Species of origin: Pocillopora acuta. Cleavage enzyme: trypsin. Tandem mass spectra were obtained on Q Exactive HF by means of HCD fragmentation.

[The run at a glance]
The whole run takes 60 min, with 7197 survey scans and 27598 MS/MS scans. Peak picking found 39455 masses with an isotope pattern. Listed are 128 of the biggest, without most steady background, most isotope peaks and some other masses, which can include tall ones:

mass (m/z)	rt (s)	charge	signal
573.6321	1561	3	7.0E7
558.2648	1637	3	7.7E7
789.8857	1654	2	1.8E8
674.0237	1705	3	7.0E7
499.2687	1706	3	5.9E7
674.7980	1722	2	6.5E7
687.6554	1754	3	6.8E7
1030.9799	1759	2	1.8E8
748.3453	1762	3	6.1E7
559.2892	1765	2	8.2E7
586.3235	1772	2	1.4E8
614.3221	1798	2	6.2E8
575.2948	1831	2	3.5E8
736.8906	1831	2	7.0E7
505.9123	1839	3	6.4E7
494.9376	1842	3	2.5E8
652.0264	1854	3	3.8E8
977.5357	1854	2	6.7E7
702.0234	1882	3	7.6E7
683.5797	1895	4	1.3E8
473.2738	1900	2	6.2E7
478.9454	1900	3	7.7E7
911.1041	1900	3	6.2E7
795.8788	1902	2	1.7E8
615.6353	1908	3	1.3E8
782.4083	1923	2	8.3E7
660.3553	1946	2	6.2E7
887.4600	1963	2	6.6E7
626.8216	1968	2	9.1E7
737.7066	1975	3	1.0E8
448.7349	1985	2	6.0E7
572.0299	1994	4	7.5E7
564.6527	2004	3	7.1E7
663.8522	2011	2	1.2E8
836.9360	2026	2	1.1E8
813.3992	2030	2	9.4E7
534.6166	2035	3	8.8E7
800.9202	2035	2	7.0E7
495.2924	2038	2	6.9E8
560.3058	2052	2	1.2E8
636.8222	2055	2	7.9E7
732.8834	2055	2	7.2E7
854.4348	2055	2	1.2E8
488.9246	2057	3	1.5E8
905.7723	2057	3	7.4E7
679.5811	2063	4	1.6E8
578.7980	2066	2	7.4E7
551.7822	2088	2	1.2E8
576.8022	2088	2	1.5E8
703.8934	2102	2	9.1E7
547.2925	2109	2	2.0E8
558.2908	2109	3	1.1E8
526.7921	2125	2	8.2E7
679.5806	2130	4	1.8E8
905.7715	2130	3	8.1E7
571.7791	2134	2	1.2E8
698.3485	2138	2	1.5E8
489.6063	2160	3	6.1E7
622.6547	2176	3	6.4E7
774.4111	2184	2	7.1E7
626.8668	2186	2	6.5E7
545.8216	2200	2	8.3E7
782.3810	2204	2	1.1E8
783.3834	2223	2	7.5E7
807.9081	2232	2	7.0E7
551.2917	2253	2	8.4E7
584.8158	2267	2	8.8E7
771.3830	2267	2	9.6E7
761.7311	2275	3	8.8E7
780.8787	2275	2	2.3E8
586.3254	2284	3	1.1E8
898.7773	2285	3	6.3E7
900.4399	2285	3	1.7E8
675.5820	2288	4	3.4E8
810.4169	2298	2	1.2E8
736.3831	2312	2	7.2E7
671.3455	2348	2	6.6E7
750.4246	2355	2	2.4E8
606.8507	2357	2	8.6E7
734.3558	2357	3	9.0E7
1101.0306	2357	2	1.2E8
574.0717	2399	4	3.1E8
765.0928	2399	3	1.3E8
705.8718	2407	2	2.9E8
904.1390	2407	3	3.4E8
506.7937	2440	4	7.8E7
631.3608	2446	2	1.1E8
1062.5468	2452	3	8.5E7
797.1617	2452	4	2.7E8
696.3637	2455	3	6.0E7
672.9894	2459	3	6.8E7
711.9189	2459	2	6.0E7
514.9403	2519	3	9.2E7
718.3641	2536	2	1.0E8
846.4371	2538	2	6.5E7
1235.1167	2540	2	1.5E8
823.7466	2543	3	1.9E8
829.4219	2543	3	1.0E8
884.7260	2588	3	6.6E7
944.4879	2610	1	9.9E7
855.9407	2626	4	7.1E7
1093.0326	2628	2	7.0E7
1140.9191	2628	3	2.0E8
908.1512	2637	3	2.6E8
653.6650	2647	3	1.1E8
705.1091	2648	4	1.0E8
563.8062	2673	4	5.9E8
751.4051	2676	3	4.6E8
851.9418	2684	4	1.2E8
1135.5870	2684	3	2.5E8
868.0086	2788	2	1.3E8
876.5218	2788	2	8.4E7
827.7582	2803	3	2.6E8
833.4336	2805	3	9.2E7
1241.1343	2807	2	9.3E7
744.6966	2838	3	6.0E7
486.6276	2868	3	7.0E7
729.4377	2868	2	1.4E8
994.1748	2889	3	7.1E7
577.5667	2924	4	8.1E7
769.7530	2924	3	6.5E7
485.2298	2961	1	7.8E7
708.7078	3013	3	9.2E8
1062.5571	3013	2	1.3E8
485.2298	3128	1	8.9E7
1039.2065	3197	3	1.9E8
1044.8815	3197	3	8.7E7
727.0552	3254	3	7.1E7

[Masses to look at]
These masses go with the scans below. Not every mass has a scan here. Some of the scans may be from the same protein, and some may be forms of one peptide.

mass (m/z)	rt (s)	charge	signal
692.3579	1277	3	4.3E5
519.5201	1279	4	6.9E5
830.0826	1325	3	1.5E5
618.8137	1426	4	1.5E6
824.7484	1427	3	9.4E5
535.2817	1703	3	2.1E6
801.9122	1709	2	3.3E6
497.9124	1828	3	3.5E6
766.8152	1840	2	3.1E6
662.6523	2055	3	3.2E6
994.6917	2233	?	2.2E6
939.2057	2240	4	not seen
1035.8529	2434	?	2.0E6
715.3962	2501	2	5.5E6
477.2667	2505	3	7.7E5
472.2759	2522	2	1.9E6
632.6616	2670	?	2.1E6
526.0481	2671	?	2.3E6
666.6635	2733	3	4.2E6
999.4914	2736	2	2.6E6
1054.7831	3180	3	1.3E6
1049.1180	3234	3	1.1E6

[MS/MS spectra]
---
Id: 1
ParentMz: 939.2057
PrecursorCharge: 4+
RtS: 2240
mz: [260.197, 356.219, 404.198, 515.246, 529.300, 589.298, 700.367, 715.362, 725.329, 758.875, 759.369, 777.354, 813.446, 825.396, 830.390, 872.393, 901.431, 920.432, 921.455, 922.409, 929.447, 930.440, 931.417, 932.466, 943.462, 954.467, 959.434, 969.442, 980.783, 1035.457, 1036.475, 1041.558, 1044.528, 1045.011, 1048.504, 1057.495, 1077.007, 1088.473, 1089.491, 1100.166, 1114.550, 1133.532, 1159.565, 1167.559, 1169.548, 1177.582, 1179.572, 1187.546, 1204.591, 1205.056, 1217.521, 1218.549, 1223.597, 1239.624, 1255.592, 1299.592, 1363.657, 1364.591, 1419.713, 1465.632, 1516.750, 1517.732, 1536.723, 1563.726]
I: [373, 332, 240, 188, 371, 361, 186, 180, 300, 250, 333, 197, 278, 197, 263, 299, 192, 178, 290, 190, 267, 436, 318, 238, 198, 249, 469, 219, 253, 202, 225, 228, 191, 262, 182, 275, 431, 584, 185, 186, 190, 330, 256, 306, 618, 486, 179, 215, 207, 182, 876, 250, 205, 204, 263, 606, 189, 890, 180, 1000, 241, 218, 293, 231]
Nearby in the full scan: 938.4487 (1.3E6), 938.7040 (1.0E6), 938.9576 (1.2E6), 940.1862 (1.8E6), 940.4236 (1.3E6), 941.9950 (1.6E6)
Proposed peptides: {"LLEVEVEPGMRDGQEYPFVAEGEPHIDGEPGDLK as its M+2 isotope": 0.90}
Annotation: 260.197 = y2, 356.219 = b3, 529.300 = y5, 589.298 = y11++, 715.362 = y7, 830.390 = y8, 929.447 = y25+++, 943.462 = y9, 980.783 = y27+++, 1036.475 = b18-H2O++, 1159.565 = y11-H2O, 1177.582 = y11, 1223.597 = b22++, 1363.657 = y13, 1536.723 = b14-NH3, 1563.726 = y15

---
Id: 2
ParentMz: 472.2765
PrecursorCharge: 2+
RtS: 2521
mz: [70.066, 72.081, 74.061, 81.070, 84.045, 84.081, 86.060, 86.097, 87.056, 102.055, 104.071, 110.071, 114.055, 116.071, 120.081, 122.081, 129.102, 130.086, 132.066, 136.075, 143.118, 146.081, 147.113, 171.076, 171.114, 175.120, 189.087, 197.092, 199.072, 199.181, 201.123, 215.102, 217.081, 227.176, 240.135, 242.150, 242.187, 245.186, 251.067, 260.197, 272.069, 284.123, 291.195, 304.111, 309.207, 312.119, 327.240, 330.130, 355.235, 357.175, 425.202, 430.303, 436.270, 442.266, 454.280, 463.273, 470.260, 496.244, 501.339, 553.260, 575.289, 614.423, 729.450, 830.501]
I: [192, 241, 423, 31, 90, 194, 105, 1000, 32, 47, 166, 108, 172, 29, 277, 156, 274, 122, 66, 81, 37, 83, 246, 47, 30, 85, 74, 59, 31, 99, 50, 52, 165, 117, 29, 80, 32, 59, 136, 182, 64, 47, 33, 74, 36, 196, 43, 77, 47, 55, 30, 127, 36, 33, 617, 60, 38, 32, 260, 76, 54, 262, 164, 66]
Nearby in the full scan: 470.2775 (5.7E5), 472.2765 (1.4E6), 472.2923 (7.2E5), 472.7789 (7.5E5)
Proposed peptides: {"[Acetyl]-ATDLAGILK": 0.99}
Annotation: 74.061 = Imm-T, 84.081 = Imm-K-NH3, 86.060 = a1, 86.097 = Imm-L/I, 114.055 = b1, 129.102 = y1-H2O, 130.086 = y1-NH3, 143.118 = int(GI-CO), 147.113 = y1, 171.114 = int(GI), 189.087 = int(TD-CO), 197.092 = b2-H2O, 199.072 = int(TD-H2O), 199.181 = int(IL-CO), 215.102 = b2, 217.081 = int(TD), 227.176 = int(IL), 242.150 = int(LAG), 242.187 = y2-H2O, 260.197 = y2, 312.119 = b3-H2O, 330.130 = b3, 355.235 = int(LAGI), 357.175 = int(DLAG), 425.202 = b4-H2O, 430.303 = y4, 463.273 = p-H2O++, 496.244 = b5-H2O, 501.339 = y5, 553.260 = b6-H2O, 614.423 = y6, 729.450 = y7, 830.501 = y8

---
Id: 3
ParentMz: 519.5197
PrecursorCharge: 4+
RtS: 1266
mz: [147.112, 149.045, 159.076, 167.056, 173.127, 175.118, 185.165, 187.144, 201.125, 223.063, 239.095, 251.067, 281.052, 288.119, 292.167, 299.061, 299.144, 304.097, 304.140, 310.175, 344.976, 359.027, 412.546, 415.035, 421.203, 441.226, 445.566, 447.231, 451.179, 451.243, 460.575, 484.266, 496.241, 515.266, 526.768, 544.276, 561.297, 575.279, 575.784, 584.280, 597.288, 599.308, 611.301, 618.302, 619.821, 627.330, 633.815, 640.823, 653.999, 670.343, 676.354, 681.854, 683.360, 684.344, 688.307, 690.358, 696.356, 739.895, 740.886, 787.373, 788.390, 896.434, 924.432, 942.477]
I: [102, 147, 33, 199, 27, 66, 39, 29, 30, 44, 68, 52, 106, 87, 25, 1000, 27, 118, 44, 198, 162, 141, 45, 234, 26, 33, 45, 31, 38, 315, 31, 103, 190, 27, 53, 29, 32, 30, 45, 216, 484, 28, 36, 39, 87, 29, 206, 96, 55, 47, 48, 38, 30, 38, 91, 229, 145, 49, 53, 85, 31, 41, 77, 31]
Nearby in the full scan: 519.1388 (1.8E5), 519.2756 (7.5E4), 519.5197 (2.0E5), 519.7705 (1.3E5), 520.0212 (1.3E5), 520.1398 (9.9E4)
Proposed peptides: {"C[Carbamidomethyl]LREEVHKDVLVTGEYK": 0.99}
Annotation: 147.112 = y1, 288.119 = int(TGE), 292.167 = y2-H2O, 299.144 = y5++, 310.175 = y2, 421.203 = y3-H2O, 451.179 = int(TGEY), 451.243 = y15++++, 460.575 = b11+++, 496.241 = y4, 515.266 = p-NH3++++, 526.768 = b8++, 575.279 = b9-H2O++, 584.280 = b9++, 597.288 = y5, 633.815 = b10++, 688.307 = b5, 690.358 = b11++, 696.356 = y6, 739.895 = b12++, 787.373 = b6, 896.434 = a7, 924.432 = b7

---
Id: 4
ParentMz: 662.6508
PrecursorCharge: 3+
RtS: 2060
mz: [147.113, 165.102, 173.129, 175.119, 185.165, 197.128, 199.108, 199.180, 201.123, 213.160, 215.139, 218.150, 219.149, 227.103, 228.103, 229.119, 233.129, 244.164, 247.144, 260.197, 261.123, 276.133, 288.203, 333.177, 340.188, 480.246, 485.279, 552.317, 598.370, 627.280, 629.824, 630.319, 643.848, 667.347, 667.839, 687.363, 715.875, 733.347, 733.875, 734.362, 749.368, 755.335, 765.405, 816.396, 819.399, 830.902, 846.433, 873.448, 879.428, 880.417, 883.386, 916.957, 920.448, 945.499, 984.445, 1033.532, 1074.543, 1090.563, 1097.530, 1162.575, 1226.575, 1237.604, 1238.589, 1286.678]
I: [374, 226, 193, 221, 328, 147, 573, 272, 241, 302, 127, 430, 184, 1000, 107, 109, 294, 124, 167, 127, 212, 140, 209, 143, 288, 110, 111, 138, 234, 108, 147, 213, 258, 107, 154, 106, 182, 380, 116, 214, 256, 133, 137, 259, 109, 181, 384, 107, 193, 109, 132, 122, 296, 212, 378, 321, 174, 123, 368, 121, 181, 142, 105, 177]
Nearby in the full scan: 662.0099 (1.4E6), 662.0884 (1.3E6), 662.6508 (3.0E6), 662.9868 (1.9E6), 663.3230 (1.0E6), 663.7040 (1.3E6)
Proposed peptides: {"FQDLSSAYEVLADDEKR": 0.90}
Annotation: 175.119 = y1, 276.133 = b2, 733.347 = y6, 846.433 = y7, 945.499 = y8, 1074.543 = y9, 1237.604 = y10

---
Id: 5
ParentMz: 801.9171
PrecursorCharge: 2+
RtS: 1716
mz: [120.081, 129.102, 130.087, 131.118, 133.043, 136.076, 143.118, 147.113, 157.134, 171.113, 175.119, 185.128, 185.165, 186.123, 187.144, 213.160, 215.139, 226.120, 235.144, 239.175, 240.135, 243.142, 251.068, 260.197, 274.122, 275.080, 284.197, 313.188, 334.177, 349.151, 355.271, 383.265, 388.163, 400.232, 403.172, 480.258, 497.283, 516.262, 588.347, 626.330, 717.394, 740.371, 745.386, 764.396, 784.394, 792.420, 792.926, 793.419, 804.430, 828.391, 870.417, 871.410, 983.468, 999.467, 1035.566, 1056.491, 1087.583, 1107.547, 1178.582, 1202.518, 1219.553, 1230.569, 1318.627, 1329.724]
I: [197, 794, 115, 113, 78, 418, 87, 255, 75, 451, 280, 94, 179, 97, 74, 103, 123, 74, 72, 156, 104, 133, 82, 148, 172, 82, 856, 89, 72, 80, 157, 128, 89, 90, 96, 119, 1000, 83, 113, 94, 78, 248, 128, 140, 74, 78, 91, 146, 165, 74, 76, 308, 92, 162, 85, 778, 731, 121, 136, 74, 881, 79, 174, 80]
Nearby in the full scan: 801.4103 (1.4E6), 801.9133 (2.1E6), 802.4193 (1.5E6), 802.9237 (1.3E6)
Proposed peptides: {"LC[Carbamidomethyl]GGKPGEAIC[Carbamidomethyl]SIIK": 0.95}
Annotation: 129.102 = y1-H2O, 130.087 = y1-NH3, 133.043 = Imm-C(cam), 147.113 = y1, 260.197 = y2, 274.122 = b2, 355.271 = y3-H2O, 388.163 = b4, 516.262 = b5, 745.386 = y14++, 792.926 = p-H2O++, 793.419 = p-NH3++, 870.417 = b9, 1087.583 = y10, 1230.569 = b12, 1329.724 = y13
Likely also present: VALVYGQMNEPPGAR [z=2] - 171.113 = b2, 175.119 = y1, 284.197 = b3, 383.265 = b4, 400.232 = y4, 497.283 = y5, 626.330 = y6, 740.371 = y7, 871.410 = y8, 999.467 = y9, 1056.491 = y10, 1219.553 = y11, 1318.627 = y12

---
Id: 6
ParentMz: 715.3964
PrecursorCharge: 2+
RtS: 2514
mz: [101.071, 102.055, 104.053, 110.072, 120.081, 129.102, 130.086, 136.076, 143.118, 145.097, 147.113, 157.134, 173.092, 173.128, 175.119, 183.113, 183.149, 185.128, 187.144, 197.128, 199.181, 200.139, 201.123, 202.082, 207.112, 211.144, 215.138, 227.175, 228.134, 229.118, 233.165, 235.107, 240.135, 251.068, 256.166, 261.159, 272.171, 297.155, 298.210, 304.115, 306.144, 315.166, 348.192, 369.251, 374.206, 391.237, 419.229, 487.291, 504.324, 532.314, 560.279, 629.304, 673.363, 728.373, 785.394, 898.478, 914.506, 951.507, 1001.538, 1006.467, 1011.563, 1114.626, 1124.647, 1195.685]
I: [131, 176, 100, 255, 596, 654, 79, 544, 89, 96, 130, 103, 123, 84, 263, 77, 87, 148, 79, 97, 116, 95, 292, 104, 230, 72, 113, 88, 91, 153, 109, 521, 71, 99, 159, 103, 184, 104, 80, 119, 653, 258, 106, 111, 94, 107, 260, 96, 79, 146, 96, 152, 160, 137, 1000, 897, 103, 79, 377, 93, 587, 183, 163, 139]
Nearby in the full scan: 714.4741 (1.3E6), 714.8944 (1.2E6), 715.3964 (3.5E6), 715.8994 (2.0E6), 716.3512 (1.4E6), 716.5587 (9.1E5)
Proposed peptides: {"YAALLIGVAYGYR": 0.99}
Annotation: 136.076 = Imm-Y, 157.134 = int(AL-CO), 175.119 = y1, 185.128 = int(AL), 199.181 = int(LL-CO), 207.112 = a2, 227.175 = int(LL), 228.134 = int(GVA), 235.107 = b2, 256.166 = int(AAL), 298.210 = int(ALL), 306.144 = b3, 369.251 = int(AALL), 391.237 = a4, 419.229 = b4, 532.314 = b5, 629.304 = y5, 728.373 = y6, 785.394 = y7, 898.478 = y8, 1011.563 = y9, 1124.647 = y10, 1195.685 = y11

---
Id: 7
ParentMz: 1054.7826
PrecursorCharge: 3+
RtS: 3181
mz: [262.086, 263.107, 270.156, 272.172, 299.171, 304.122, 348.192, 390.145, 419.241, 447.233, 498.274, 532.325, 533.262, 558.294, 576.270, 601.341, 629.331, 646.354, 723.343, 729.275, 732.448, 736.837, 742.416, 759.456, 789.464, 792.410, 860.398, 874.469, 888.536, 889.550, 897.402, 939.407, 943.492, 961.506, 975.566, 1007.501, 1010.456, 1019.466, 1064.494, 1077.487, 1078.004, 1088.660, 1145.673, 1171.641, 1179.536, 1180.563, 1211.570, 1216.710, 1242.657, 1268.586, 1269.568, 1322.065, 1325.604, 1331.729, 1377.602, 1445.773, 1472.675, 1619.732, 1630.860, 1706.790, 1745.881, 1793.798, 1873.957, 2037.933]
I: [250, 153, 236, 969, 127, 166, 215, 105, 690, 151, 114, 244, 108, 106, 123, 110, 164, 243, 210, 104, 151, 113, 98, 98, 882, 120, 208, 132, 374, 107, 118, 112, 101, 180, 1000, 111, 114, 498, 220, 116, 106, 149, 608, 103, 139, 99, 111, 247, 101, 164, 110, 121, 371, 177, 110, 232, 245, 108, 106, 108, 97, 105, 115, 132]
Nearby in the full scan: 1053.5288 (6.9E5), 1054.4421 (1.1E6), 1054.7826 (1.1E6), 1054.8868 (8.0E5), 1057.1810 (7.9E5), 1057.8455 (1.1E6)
Proposed peptides: {"NM[Oxidation]QQGGGDGFDPFSSFFGGFGFHFEGSQR as its M+2 isotope": 0.98}
Annotation: 262.086 = b2, 390.145 = b3, 447.233 = y4, 576.270 = y5, 723.343 = y6, 736.837 = y13++, 860.398 = y7, 897.402 = y16++, 1010.456 = y18-H2O++, 1019.466 = y18++, 1064.494 = y9, 1211.570 = y10, 1268.586 = y11, 1322.065 = y25++, 1325.604 = y12, 1377.602 = y26-NH3++, 1472.675 = y13, 1619.732 = y14, 1706.790 = y15, 1793.798 = y16, 2037.933 = y18

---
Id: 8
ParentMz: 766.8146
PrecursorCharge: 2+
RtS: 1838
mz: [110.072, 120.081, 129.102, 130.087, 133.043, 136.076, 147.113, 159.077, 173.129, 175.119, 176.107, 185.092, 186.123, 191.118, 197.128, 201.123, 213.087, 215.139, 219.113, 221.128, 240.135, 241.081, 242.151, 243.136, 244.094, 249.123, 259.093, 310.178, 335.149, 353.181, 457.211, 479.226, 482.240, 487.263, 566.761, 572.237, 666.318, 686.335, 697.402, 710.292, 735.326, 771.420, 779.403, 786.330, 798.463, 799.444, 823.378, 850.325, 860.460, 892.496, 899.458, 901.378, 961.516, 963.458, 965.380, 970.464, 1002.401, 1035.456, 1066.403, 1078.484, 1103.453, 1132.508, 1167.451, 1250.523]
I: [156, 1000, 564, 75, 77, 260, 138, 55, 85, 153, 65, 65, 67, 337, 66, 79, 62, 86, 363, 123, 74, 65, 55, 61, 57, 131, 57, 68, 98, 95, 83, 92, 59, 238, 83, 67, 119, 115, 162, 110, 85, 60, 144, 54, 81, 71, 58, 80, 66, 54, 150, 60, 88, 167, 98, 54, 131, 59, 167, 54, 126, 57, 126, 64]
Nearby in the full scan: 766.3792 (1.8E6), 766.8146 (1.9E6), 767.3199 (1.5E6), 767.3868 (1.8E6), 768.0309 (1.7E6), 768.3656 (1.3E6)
Proposed peptides: {"FAFTTDDYDM[Oxidation]YK": 0.99}
Annotation: 120.081 = Imm-F, 129.102 = y1-H2O, 130.087 = y1-NH3, 136.076 = Imm-Y, 147.113 = y1, 191.118 = a2, 219.113 = b2, 310.178 = y2, 457.211 = y3, 572.237 = y4, 786.330 = y6-CH4SO, 850.325 = y6, 1002.401 = y8-CH4SO, 1066.403 = y8, 1103.453 = y9-CH4SO, 1167.451 = y9, 1250.523 = y10-CH4SO
Likely also present: AHVTGEALLSLQDPSTDM[Oxidation]AAVR [z=3] - 175.119 = y1, 666.318 = b7, 779.403 = b8, 963.458 = y9, 1078.484 = y10

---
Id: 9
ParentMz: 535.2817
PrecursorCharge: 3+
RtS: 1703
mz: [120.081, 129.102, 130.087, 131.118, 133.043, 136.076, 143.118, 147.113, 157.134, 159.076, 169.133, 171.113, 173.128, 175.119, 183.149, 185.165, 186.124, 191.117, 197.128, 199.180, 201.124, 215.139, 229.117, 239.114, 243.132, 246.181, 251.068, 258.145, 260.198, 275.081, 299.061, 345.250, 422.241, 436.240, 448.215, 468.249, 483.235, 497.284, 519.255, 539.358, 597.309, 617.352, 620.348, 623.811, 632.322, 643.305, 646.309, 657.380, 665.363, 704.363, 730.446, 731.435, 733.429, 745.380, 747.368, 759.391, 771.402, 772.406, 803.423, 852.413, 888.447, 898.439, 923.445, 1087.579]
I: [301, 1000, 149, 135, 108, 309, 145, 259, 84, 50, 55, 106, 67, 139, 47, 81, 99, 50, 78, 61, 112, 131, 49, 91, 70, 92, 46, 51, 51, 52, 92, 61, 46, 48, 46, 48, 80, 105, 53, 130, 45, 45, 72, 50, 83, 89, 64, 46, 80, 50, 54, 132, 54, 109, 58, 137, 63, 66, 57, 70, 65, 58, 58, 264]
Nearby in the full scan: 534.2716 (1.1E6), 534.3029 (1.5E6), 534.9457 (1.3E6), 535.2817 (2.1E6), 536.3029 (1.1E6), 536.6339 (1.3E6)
Proposed peptides: {"LC[Carbamidomethyl]GGKPGEAIC[Carbamidomethyl]SIIK as its M+1 isotope": 0.99}
Annotation: 129.102 = y1-H2O, 130.087 = y1-NH3, 133.043 = Imm-C(cam), 147.113 = y1, 260.198 = y2, 620.348 = y5, 665.363 = y13++, 733.429 = y6, 745.380 = y14++, 852.413 = b9-H2O, 1087.579 = y10

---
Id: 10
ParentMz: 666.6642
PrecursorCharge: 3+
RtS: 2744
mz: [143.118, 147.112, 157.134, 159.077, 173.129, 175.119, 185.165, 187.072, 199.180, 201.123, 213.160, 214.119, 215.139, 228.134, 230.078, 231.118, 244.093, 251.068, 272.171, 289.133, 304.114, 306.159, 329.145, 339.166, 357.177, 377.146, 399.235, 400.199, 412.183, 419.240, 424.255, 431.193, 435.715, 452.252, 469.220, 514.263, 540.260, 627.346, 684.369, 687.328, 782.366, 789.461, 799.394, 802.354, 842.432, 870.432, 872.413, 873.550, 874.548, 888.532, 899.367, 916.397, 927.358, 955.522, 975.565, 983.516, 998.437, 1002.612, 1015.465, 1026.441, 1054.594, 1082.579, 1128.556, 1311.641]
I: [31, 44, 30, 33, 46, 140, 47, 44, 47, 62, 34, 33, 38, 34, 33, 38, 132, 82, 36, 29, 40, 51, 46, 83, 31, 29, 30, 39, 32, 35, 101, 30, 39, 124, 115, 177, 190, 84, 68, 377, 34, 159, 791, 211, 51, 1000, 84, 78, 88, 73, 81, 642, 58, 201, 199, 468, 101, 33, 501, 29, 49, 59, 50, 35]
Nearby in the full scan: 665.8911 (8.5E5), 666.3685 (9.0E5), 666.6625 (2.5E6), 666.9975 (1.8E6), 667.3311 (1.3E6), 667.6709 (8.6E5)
Proposed peptides: {"RLEDLGDAIVNDFAYMR": 0.99}
Annotation: 159.077 = int(DA-CO), 175.119 = y1, 185.165 = int(IV-CO), 187.072 = int(DA), 213.160 = int(IV), 214.119 = int(VN), 230.078 = int(ND), 244.093 = int(GDA), 289.133 = y2-NH3, 306.159 = y2, 329.145 = int(VND), 357.177 = int(LGDA), 377.146 = int(NDF), 399.235 = b3, 400.199 = b7++, 435.715 = b8++, 469.220 = y3, 514.263 = b4, 540.260 = y4, 627.346 = b5, 684.369 = b6, 687.328 = y5, 782.366 = b7-NH3, 799.394 = b7, 802.354 = y6, 842.432 = a8, 870.432 = b8, 899.367 = y7-NH3, 916.397 = y7, 955.522 = a9, 983.516 = b9, 998.437 = y8-NH3, 1015.465 = y8, 1054.594 = a10, 1082.579 = b10, 1128.556 = y9, 1311.641 = b12

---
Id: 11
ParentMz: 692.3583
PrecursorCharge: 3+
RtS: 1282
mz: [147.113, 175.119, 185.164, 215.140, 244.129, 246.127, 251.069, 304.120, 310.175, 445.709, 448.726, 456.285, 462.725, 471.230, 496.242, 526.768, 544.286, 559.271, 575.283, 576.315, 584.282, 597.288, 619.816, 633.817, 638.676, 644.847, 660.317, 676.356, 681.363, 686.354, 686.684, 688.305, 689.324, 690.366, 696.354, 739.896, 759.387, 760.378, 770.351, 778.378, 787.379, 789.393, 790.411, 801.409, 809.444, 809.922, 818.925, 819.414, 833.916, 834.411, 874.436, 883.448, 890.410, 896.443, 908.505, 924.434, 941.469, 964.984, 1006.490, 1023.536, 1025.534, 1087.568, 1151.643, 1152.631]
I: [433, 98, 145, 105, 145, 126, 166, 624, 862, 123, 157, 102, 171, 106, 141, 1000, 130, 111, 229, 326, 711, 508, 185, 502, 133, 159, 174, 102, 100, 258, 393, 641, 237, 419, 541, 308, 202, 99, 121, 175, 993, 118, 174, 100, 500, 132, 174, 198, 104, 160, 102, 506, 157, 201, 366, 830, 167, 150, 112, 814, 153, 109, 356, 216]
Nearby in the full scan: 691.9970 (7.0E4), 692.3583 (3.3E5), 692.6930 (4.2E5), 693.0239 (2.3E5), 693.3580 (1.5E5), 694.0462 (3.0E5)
The same neutral mass as scan 3, in a different charge state and at about the same time. Shared peaks include scan 3's b10++, b11++, b12++, y1, y2, y4, y5 and y6.
Proposed peptides: {"C[Carbamidomethyl]LREEVHKDVLVTGEYK": 0.99}
Annotation: 147.113 = y1, 244.129 = int(KD), 246.127 = a2, 310.175 = y2, 456.285 = int(KDVL), 462.725 = b7++, 496.242 = y4, 526.768 = b8++, 559.271 = b4, 575.283 = b9-H2O++, 576.315 = y10++, 584.282 = b9++, 597.288 = y5, 633.817 = b10++, 644.847 = y11++, 660.317 = a5, 681.363 = b11-H2O++, 686.354 = p-H2O+++, 686.684 = p-NH3+++, 688.305 = b5, 690.366 = b11++, 696.354 = y6, 739.896 = b12++, 759.387 = a6, 770.351 = b6-NH3, 787.379 = b6, 790.411 = b13++, 809.444 = y7, 809.922 = b14-H2O++, 818.925 = b14++, 874.436 = b15-H2O++, 883.448 = b15++, 896.443 = a7, 908.505 = y8, 924.434 = b7, 964.984 = b16++, 1006.490 = y9-NH3, 1023.536 = y9, 1151.643 = y10

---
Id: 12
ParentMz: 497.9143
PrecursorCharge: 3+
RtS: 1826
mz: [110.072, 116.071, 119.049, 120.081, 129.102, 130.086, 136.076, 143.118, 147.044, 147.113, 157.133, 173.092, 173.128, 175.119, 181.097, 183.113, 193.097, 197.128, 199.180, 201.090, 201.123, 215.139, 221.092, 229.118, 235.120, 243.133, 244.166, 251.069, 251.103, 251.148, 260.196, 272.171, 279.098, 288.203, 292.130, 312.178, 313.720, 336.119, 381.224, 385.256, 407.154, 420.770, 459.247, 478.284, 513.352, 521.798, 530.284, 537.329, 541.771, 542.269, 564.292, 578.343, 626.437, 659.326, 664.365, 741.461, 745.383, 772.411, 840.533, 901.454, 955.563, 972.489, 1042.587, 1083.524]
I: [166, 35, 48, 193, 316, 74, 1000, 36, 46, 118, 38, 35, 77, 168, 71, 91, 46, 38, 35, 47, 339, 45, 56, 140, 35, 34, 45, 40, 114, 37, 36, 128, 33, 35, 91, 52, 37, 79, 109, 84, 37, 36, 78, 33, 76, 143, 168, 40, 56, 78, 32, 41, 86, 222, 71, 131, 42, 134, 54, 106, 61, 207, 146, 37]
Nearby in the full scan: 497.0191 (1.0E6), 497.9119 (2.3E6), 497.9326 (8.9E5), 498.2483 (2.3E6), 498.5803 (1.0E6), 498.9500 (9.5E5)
Proposed peptides: {"LDYQAEIEAFHR": 0.99}
Annotation: 110.072 = Imm-H, 120.081 = Imm-F, 136.076 = Imm-Y, 175.119 = y1, 201.123 = a2, 215.139 = int(EI-CO), 229.118 = b2, 243.133 = int(EI), 251.103 = int(DY-CO), 279.098 = int(DY), 292.130 = int(YQ), 312.178 = y2, 407.154 = int(DYQ), 459.247 = y3, 530.284 = y4, 541.771 = y9-H2O++, 542.269 = y9-NH3++, 659.326 = y5, 772.411 = y6, 901.454 = y7, 972.489 = y8, 1083.524 = y9-NH3
Likely also present: YGDISDVDLKIPR [z=3] - 221.092 = b2, 272.171 = y2, 336.119 = b3, 385.256 = y3, 513.352 = y4, 626.437 = y5, 741.461 = y6, 840.533 = y7, 955.563 = y8, 1042.587 = y9

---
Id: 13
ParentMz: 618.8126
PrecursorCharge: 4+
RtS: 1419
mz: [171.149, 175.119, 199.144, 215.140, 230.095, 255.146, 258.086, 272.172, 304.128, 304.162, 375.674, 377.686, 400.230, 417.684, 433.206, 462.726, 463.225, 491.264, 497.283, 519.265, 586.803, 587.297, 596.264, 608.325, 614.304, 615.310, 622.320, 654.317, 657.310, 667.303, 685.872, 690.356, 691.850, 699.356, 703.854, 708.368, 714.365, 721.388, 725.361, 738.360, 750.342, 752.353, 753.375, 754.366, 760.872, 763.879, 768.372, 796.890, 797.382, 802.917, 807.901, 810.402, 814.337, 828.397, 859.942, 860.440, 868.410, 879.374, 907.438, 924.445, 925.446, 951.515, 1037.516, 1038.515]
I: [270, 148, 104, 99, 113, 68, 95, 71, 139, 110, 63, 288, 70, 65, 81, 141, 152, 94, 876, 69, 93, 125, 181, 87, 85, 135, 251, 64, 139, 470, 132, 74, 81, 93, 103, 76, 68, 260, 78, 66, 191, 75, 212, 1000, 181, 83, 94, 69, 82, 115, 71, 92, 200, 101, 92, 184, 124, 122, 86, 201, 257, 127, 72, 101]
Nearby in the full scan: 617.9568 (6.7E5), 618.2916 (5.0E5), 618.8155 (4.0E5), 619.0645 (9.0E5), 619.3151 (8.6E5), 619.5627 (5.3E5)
Proposed peptides: {"VVGPIGGHPHPGPPAAYNPC[Carbamidomethyl]PQPR": 0.90}
Annotation: 171.149 = a2, 175.119 = y1, 199.144 = b2, 255.146 = y2-NH3, 272.172 = y2, 377.686 = y6++, 400.230 = y3, 491.264 = int(PGPPAA), 497.283 = y4, 657.310 = y5, 685.872 = b15++, 721.388 = b16++, 754.366 = y6, 802.917 = b17++, 859.942 = b18++, 860.440 = b18++ M+1, 868.410 = y7, 951.515 = b10
Likely also present: KHEAIETDIM[Oxidation]AYEER [z=3] - 304.162 = y2, 433.206 = y3, 596.264 = y4, 667.303 = y5, 708.368 = b6, 814.337 = y6, 924.445 = b8

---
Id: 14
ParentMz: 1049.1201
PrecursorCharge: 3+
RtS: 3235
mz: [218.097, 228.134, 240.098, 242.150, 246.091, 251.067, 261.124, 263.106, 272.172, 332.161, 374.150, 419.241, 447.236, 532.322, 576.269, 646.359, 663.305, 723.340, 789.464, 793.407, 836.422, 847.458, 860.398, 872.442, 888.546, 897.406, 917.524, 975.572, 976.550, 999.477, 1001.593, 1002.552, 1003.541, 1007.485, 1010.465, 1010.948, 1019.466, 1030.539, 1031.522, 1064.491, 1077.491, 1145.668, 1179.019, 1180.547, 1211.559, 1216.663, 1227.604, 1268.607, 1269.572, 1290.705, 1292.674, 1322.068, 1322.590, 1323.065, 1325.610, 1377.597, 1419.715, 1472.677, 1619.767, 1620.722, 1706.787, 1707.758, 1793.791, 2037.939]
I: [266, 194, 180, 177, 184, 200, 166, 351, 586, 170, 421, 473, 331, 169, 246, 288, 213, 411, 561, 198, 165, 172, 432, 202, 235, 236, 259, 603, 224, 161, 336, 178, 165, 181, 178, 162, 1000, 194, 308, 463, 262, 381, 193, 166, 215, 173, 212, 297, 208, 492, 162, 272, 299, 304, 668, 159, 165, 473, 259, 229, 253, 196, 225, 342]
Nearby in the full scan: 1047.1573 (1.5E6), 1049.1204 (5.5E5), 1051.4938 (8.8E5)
Proposed peptides: {"NMQQGGGDGFDPFSSFFGGFGFHFEGSQR as its M+1 isotope": 0.98}
Annotation: 218.097 = a2, 246.091 = b2, 332.161 = int(PFS), 374.150 = b3, 447.236 = y4, 576.269 = y5, 663.305 = y12++, 723.340 = y6, 860.398 = y7, 897.406 = y16++, 1007.485 = y8, 1010.465 = y18-H2O++, 1010.948 = y18-NH3++, 1019.466 = y18++, 1064.491 = y9, 1179.019 = y21++, 1211.559 = y10, 1322.068 = y25++, 1325.610 = y12, 1377.597 = y26-NH3++, 1472.677 = y13, 1619.767 = y14, 1706.787 = y15, 1793.791 = y16, 2037.939 = y18

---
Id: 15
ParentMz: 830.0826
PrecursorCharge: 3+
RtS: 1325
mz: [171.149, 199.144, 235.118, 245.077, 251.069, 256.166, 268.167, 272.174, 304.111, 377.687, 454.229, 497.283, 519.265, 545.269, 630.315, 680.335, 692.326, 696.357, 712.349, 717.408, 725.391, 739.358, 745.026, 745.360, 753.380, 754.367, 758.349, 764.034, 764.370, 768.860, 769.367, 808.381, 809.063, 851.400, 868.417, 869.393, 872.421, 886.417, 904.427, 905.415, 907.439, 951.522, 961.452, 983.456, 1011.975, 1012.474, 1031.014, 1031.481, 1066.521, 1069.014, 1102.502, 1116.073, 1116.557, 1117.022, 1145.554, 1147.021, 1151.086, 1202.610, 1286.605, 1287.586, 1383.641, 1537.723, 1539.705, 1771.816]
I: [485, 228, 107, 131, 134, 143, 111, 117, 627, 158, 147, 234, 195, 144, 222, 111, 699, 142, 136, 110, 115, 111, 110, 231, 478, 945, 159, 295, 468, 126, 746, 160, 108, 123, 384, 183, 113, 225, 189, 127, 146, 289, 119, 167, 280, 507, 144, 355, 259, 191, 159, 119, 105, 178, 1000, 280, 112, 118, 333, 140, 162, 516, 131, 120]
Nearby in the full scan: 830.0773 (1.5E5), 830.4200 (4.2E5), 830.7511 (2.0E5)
Against scan 13, this peptide measures about 16.00 Da heavier. The peaks in common include scan 13's b2, b10, y2, y4, y6, y6++ and y7.
Proposed peptides: {"VVGPIGGHPHPGPP[Oxidation]AAYNPC[Carbamidomethyl]PQPR": 0.60, "VVGPIGGHPHPGP[Oxidation]PAAYNPC[Carbamidomethyl]PQPR": 0.10, "something unlisted": 0.30}
Annotation for the first candidate: 171.149 = a2, 199.144 = b2, 235.118 = int(HP), 256.166 = b3, 268.167 = int(GPI), 272.174 = y2, 377.687 = y6++, 497.283 = y4, 692.326 = y12++, 717.408 = b8, 745.026 = y21+++, 745.360 = y21+++ M+1, 754.367 = y6, 764.034 = y22+++, 764.370 = y22+++ M+1, 769.367 = y14++, 851.400 = y7-NH3, 868.417 = y7, 886.417 = y16++, 951.522 = b10, 983.456 = y18++, 1011.975 = y19++, 1012.474 = y19++ M+1, 1031.481 = y8, 1102.502 = y9, 1117.022 = y21++, 1145.554 = y22++, 1286.605 = y11, 1383.641 = y12, 1537.723 = y14, 1771.816 = y16

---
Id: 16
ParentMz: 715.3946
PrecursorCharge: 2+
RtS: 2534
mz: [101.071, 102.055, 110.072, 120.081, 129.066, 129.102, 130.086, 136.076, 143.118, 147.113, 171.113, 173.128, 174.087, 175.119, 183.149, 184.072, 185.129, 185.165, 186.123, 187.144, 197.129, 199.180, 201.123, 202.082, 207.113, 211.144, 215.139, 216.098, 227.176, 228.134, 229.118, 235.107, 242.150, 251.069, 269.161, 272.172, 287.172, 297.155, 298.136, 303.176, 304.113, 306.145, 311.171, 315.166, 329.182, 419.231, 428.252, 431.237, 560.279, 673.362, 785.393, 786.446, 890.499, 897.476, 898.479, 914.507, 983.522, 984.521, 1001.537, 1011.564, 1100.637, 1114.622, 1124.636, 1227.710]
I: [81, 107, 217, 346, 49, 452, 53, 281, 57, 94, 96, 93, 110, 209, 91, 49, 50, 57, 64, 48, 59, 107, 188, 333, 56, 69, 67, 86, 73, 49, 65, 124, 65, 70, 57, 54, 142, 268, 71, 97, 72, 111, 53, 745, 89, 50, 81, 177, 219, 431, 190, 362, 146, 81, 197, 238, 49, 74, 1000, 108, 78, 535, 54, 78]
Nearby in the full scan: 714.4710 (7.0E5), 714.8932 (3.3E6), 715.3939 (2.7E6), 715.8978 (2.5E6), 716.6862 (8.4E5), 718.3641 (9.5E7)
The same precursor as scan 6 and at about the same time. Shared peaks include scan 6's b2, b3, b4, y1, y7, y8 and y9.
Proposed peptides: {"YAALLIGVAYGYR": 0.90}
Annotation: 136.076 = Imm-Y, 175.119 = y1, 207.113 = a2, 235.107 = b2, 306.145 = b3, 419.231 = b4, 785.393 = y7, 898.479 = y8, 1011.564 = y9
Likely also present: NSLLSQILEQGAR [z=2] - 202.082 = b2, 303.176 = y3, 315.166 = b3, 428.252 = b4, 431.237 = y4, 560.279 = y5, 673.362 = y6, 786.446 = y7, 914.507 = y8, 1001.537 = y9, 1114.622 = y10, 1227.710 = y11

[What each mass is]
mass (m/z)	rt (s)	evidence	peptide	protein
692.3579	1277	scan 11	C[Carbamidomethyl]LREEVHKDVLVTGEYK	GOLD domain-containing protein (A0A3M6T4F7)
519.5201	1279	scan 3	C[Carbamidomethyl]LREEVHKDVLVTGEYK	GOLD domain-containing protein (A0A3M6T4F7)
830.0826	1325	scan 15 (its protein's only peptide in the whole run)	VVGPIGGHPHPGPP[Oxidation]AAYNPC[Carbamidomethyl]PQPR (uncertain)	Uncharacterized protein (A0AAU9XQI9), if the peptide is right (rests on one peptide)
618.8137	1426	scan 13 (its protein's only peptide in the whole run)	VVGPIGGHPHPGPPAAYNPC[Carbamidomethyl]PQPR	Uncharacterized protein (A0AAU9XQI9) (rests on one peptide)
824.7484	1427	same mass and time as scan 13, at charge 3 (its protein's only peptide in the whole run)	VVGPIGGHPHPGPPAAYNPC[Carbamidomethyl]PQPR	Uncharacterized protein (A0AAU9XQI9) (rests on one peptide)
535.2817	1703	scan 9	LC[Carbamidomethyl]GGKPGEAIC[Carbamidomethyl]SIIK as its M+1 isotope	UspA domain-containing protein (A0A3M6UAP3)
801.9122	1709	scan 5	LC[Carbamidomethyl]GGKPGEAIC[Carbamidomethyl]SIIK	UspA domain-containing protein (A0A3M6UAP3)
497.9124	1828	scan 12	LDYQAEIEAFHR	ATP synthase subunit b (A0A3M6UD64)
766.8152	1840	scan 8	FAFTTDDYDM[Oxidation]YK	GOLD domain-containing protein (A0A3M6T4F7)
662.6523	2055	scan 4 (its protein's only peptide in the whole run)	FQDLSSAYEVLADDEKR	J domain-containing protein (A0A3M6UA28) (rests on one peptide)
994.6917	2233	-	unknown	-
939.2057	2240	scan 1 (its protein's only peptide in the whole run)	LLEVEVEPGMRDGQEYPFVAEGEPHIDGEPGDLK as its M+2 isotope	J domain-containing protein (A0A3M6UA28) (rests on one peptide)
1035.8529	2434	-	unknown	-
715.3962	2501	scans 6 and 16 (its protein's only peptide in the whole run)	YAALLIGVAYGYR	ATP synthase F(0) complex subunit e, mitochondrial (A0AAU9XVK2) (rests on one peptide)
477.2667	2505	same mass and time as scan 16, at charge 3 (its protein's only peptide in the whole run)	YAALLIGVAYGYR	ATP synthase F(0) complex subunit e, mitochondrial (A0AAU9XVK2) (rests on one peptide)
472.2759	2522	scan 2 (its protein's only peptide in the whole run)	[Acetyl]-ATDLAGILK	Peptidase M20 domain-containing protein 2 (A0A3M6UHK7) (rests on one peptide)
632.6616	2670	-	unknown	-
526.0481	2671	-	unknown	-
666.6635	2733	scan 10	RLEDLGDAIVNDFAYMR	GOLD domain-containing protein (A0A3M6T4F7)
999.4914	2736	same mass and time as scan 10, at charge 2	RLEDLGDAIVNDFAYMR	GOLD domain-containing protein (A0A3M6T4F7)
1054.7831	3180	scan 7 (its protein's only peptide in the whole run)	NM[Oxidation]QQGGGDGFDPFSSFFGGFGFHFEGSQR as its M+2 isotope	J domain-containing protein (A0A3M6UA28) (rests on one peptide)
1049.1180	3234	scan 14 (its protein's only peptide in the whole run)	NMQQGGGDGFDPFSSFFGGFGFHFEGSQR as its M+1 isotope	J domain-containing protein (A0A3M6UA28) (rests on one peptide)

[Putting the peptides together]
- Scans 1, 4, 7 and 14: 3 peptides of J domain-containing protein (pdam_00009251, A0A3M6UA28, Pocillopora damicornis). These scans cover residues 93-109, 122-150 and 235-268 of its 383 residues.
- Scans 3, 8, 10 and 11: 3 peptides of GOLD domain-containing protein (pdam_00003783, A0A3M6T4F7, Pocillopora damicornis). These scans cover residues 35-51, 83-94 and 142-158 of its 208 residues.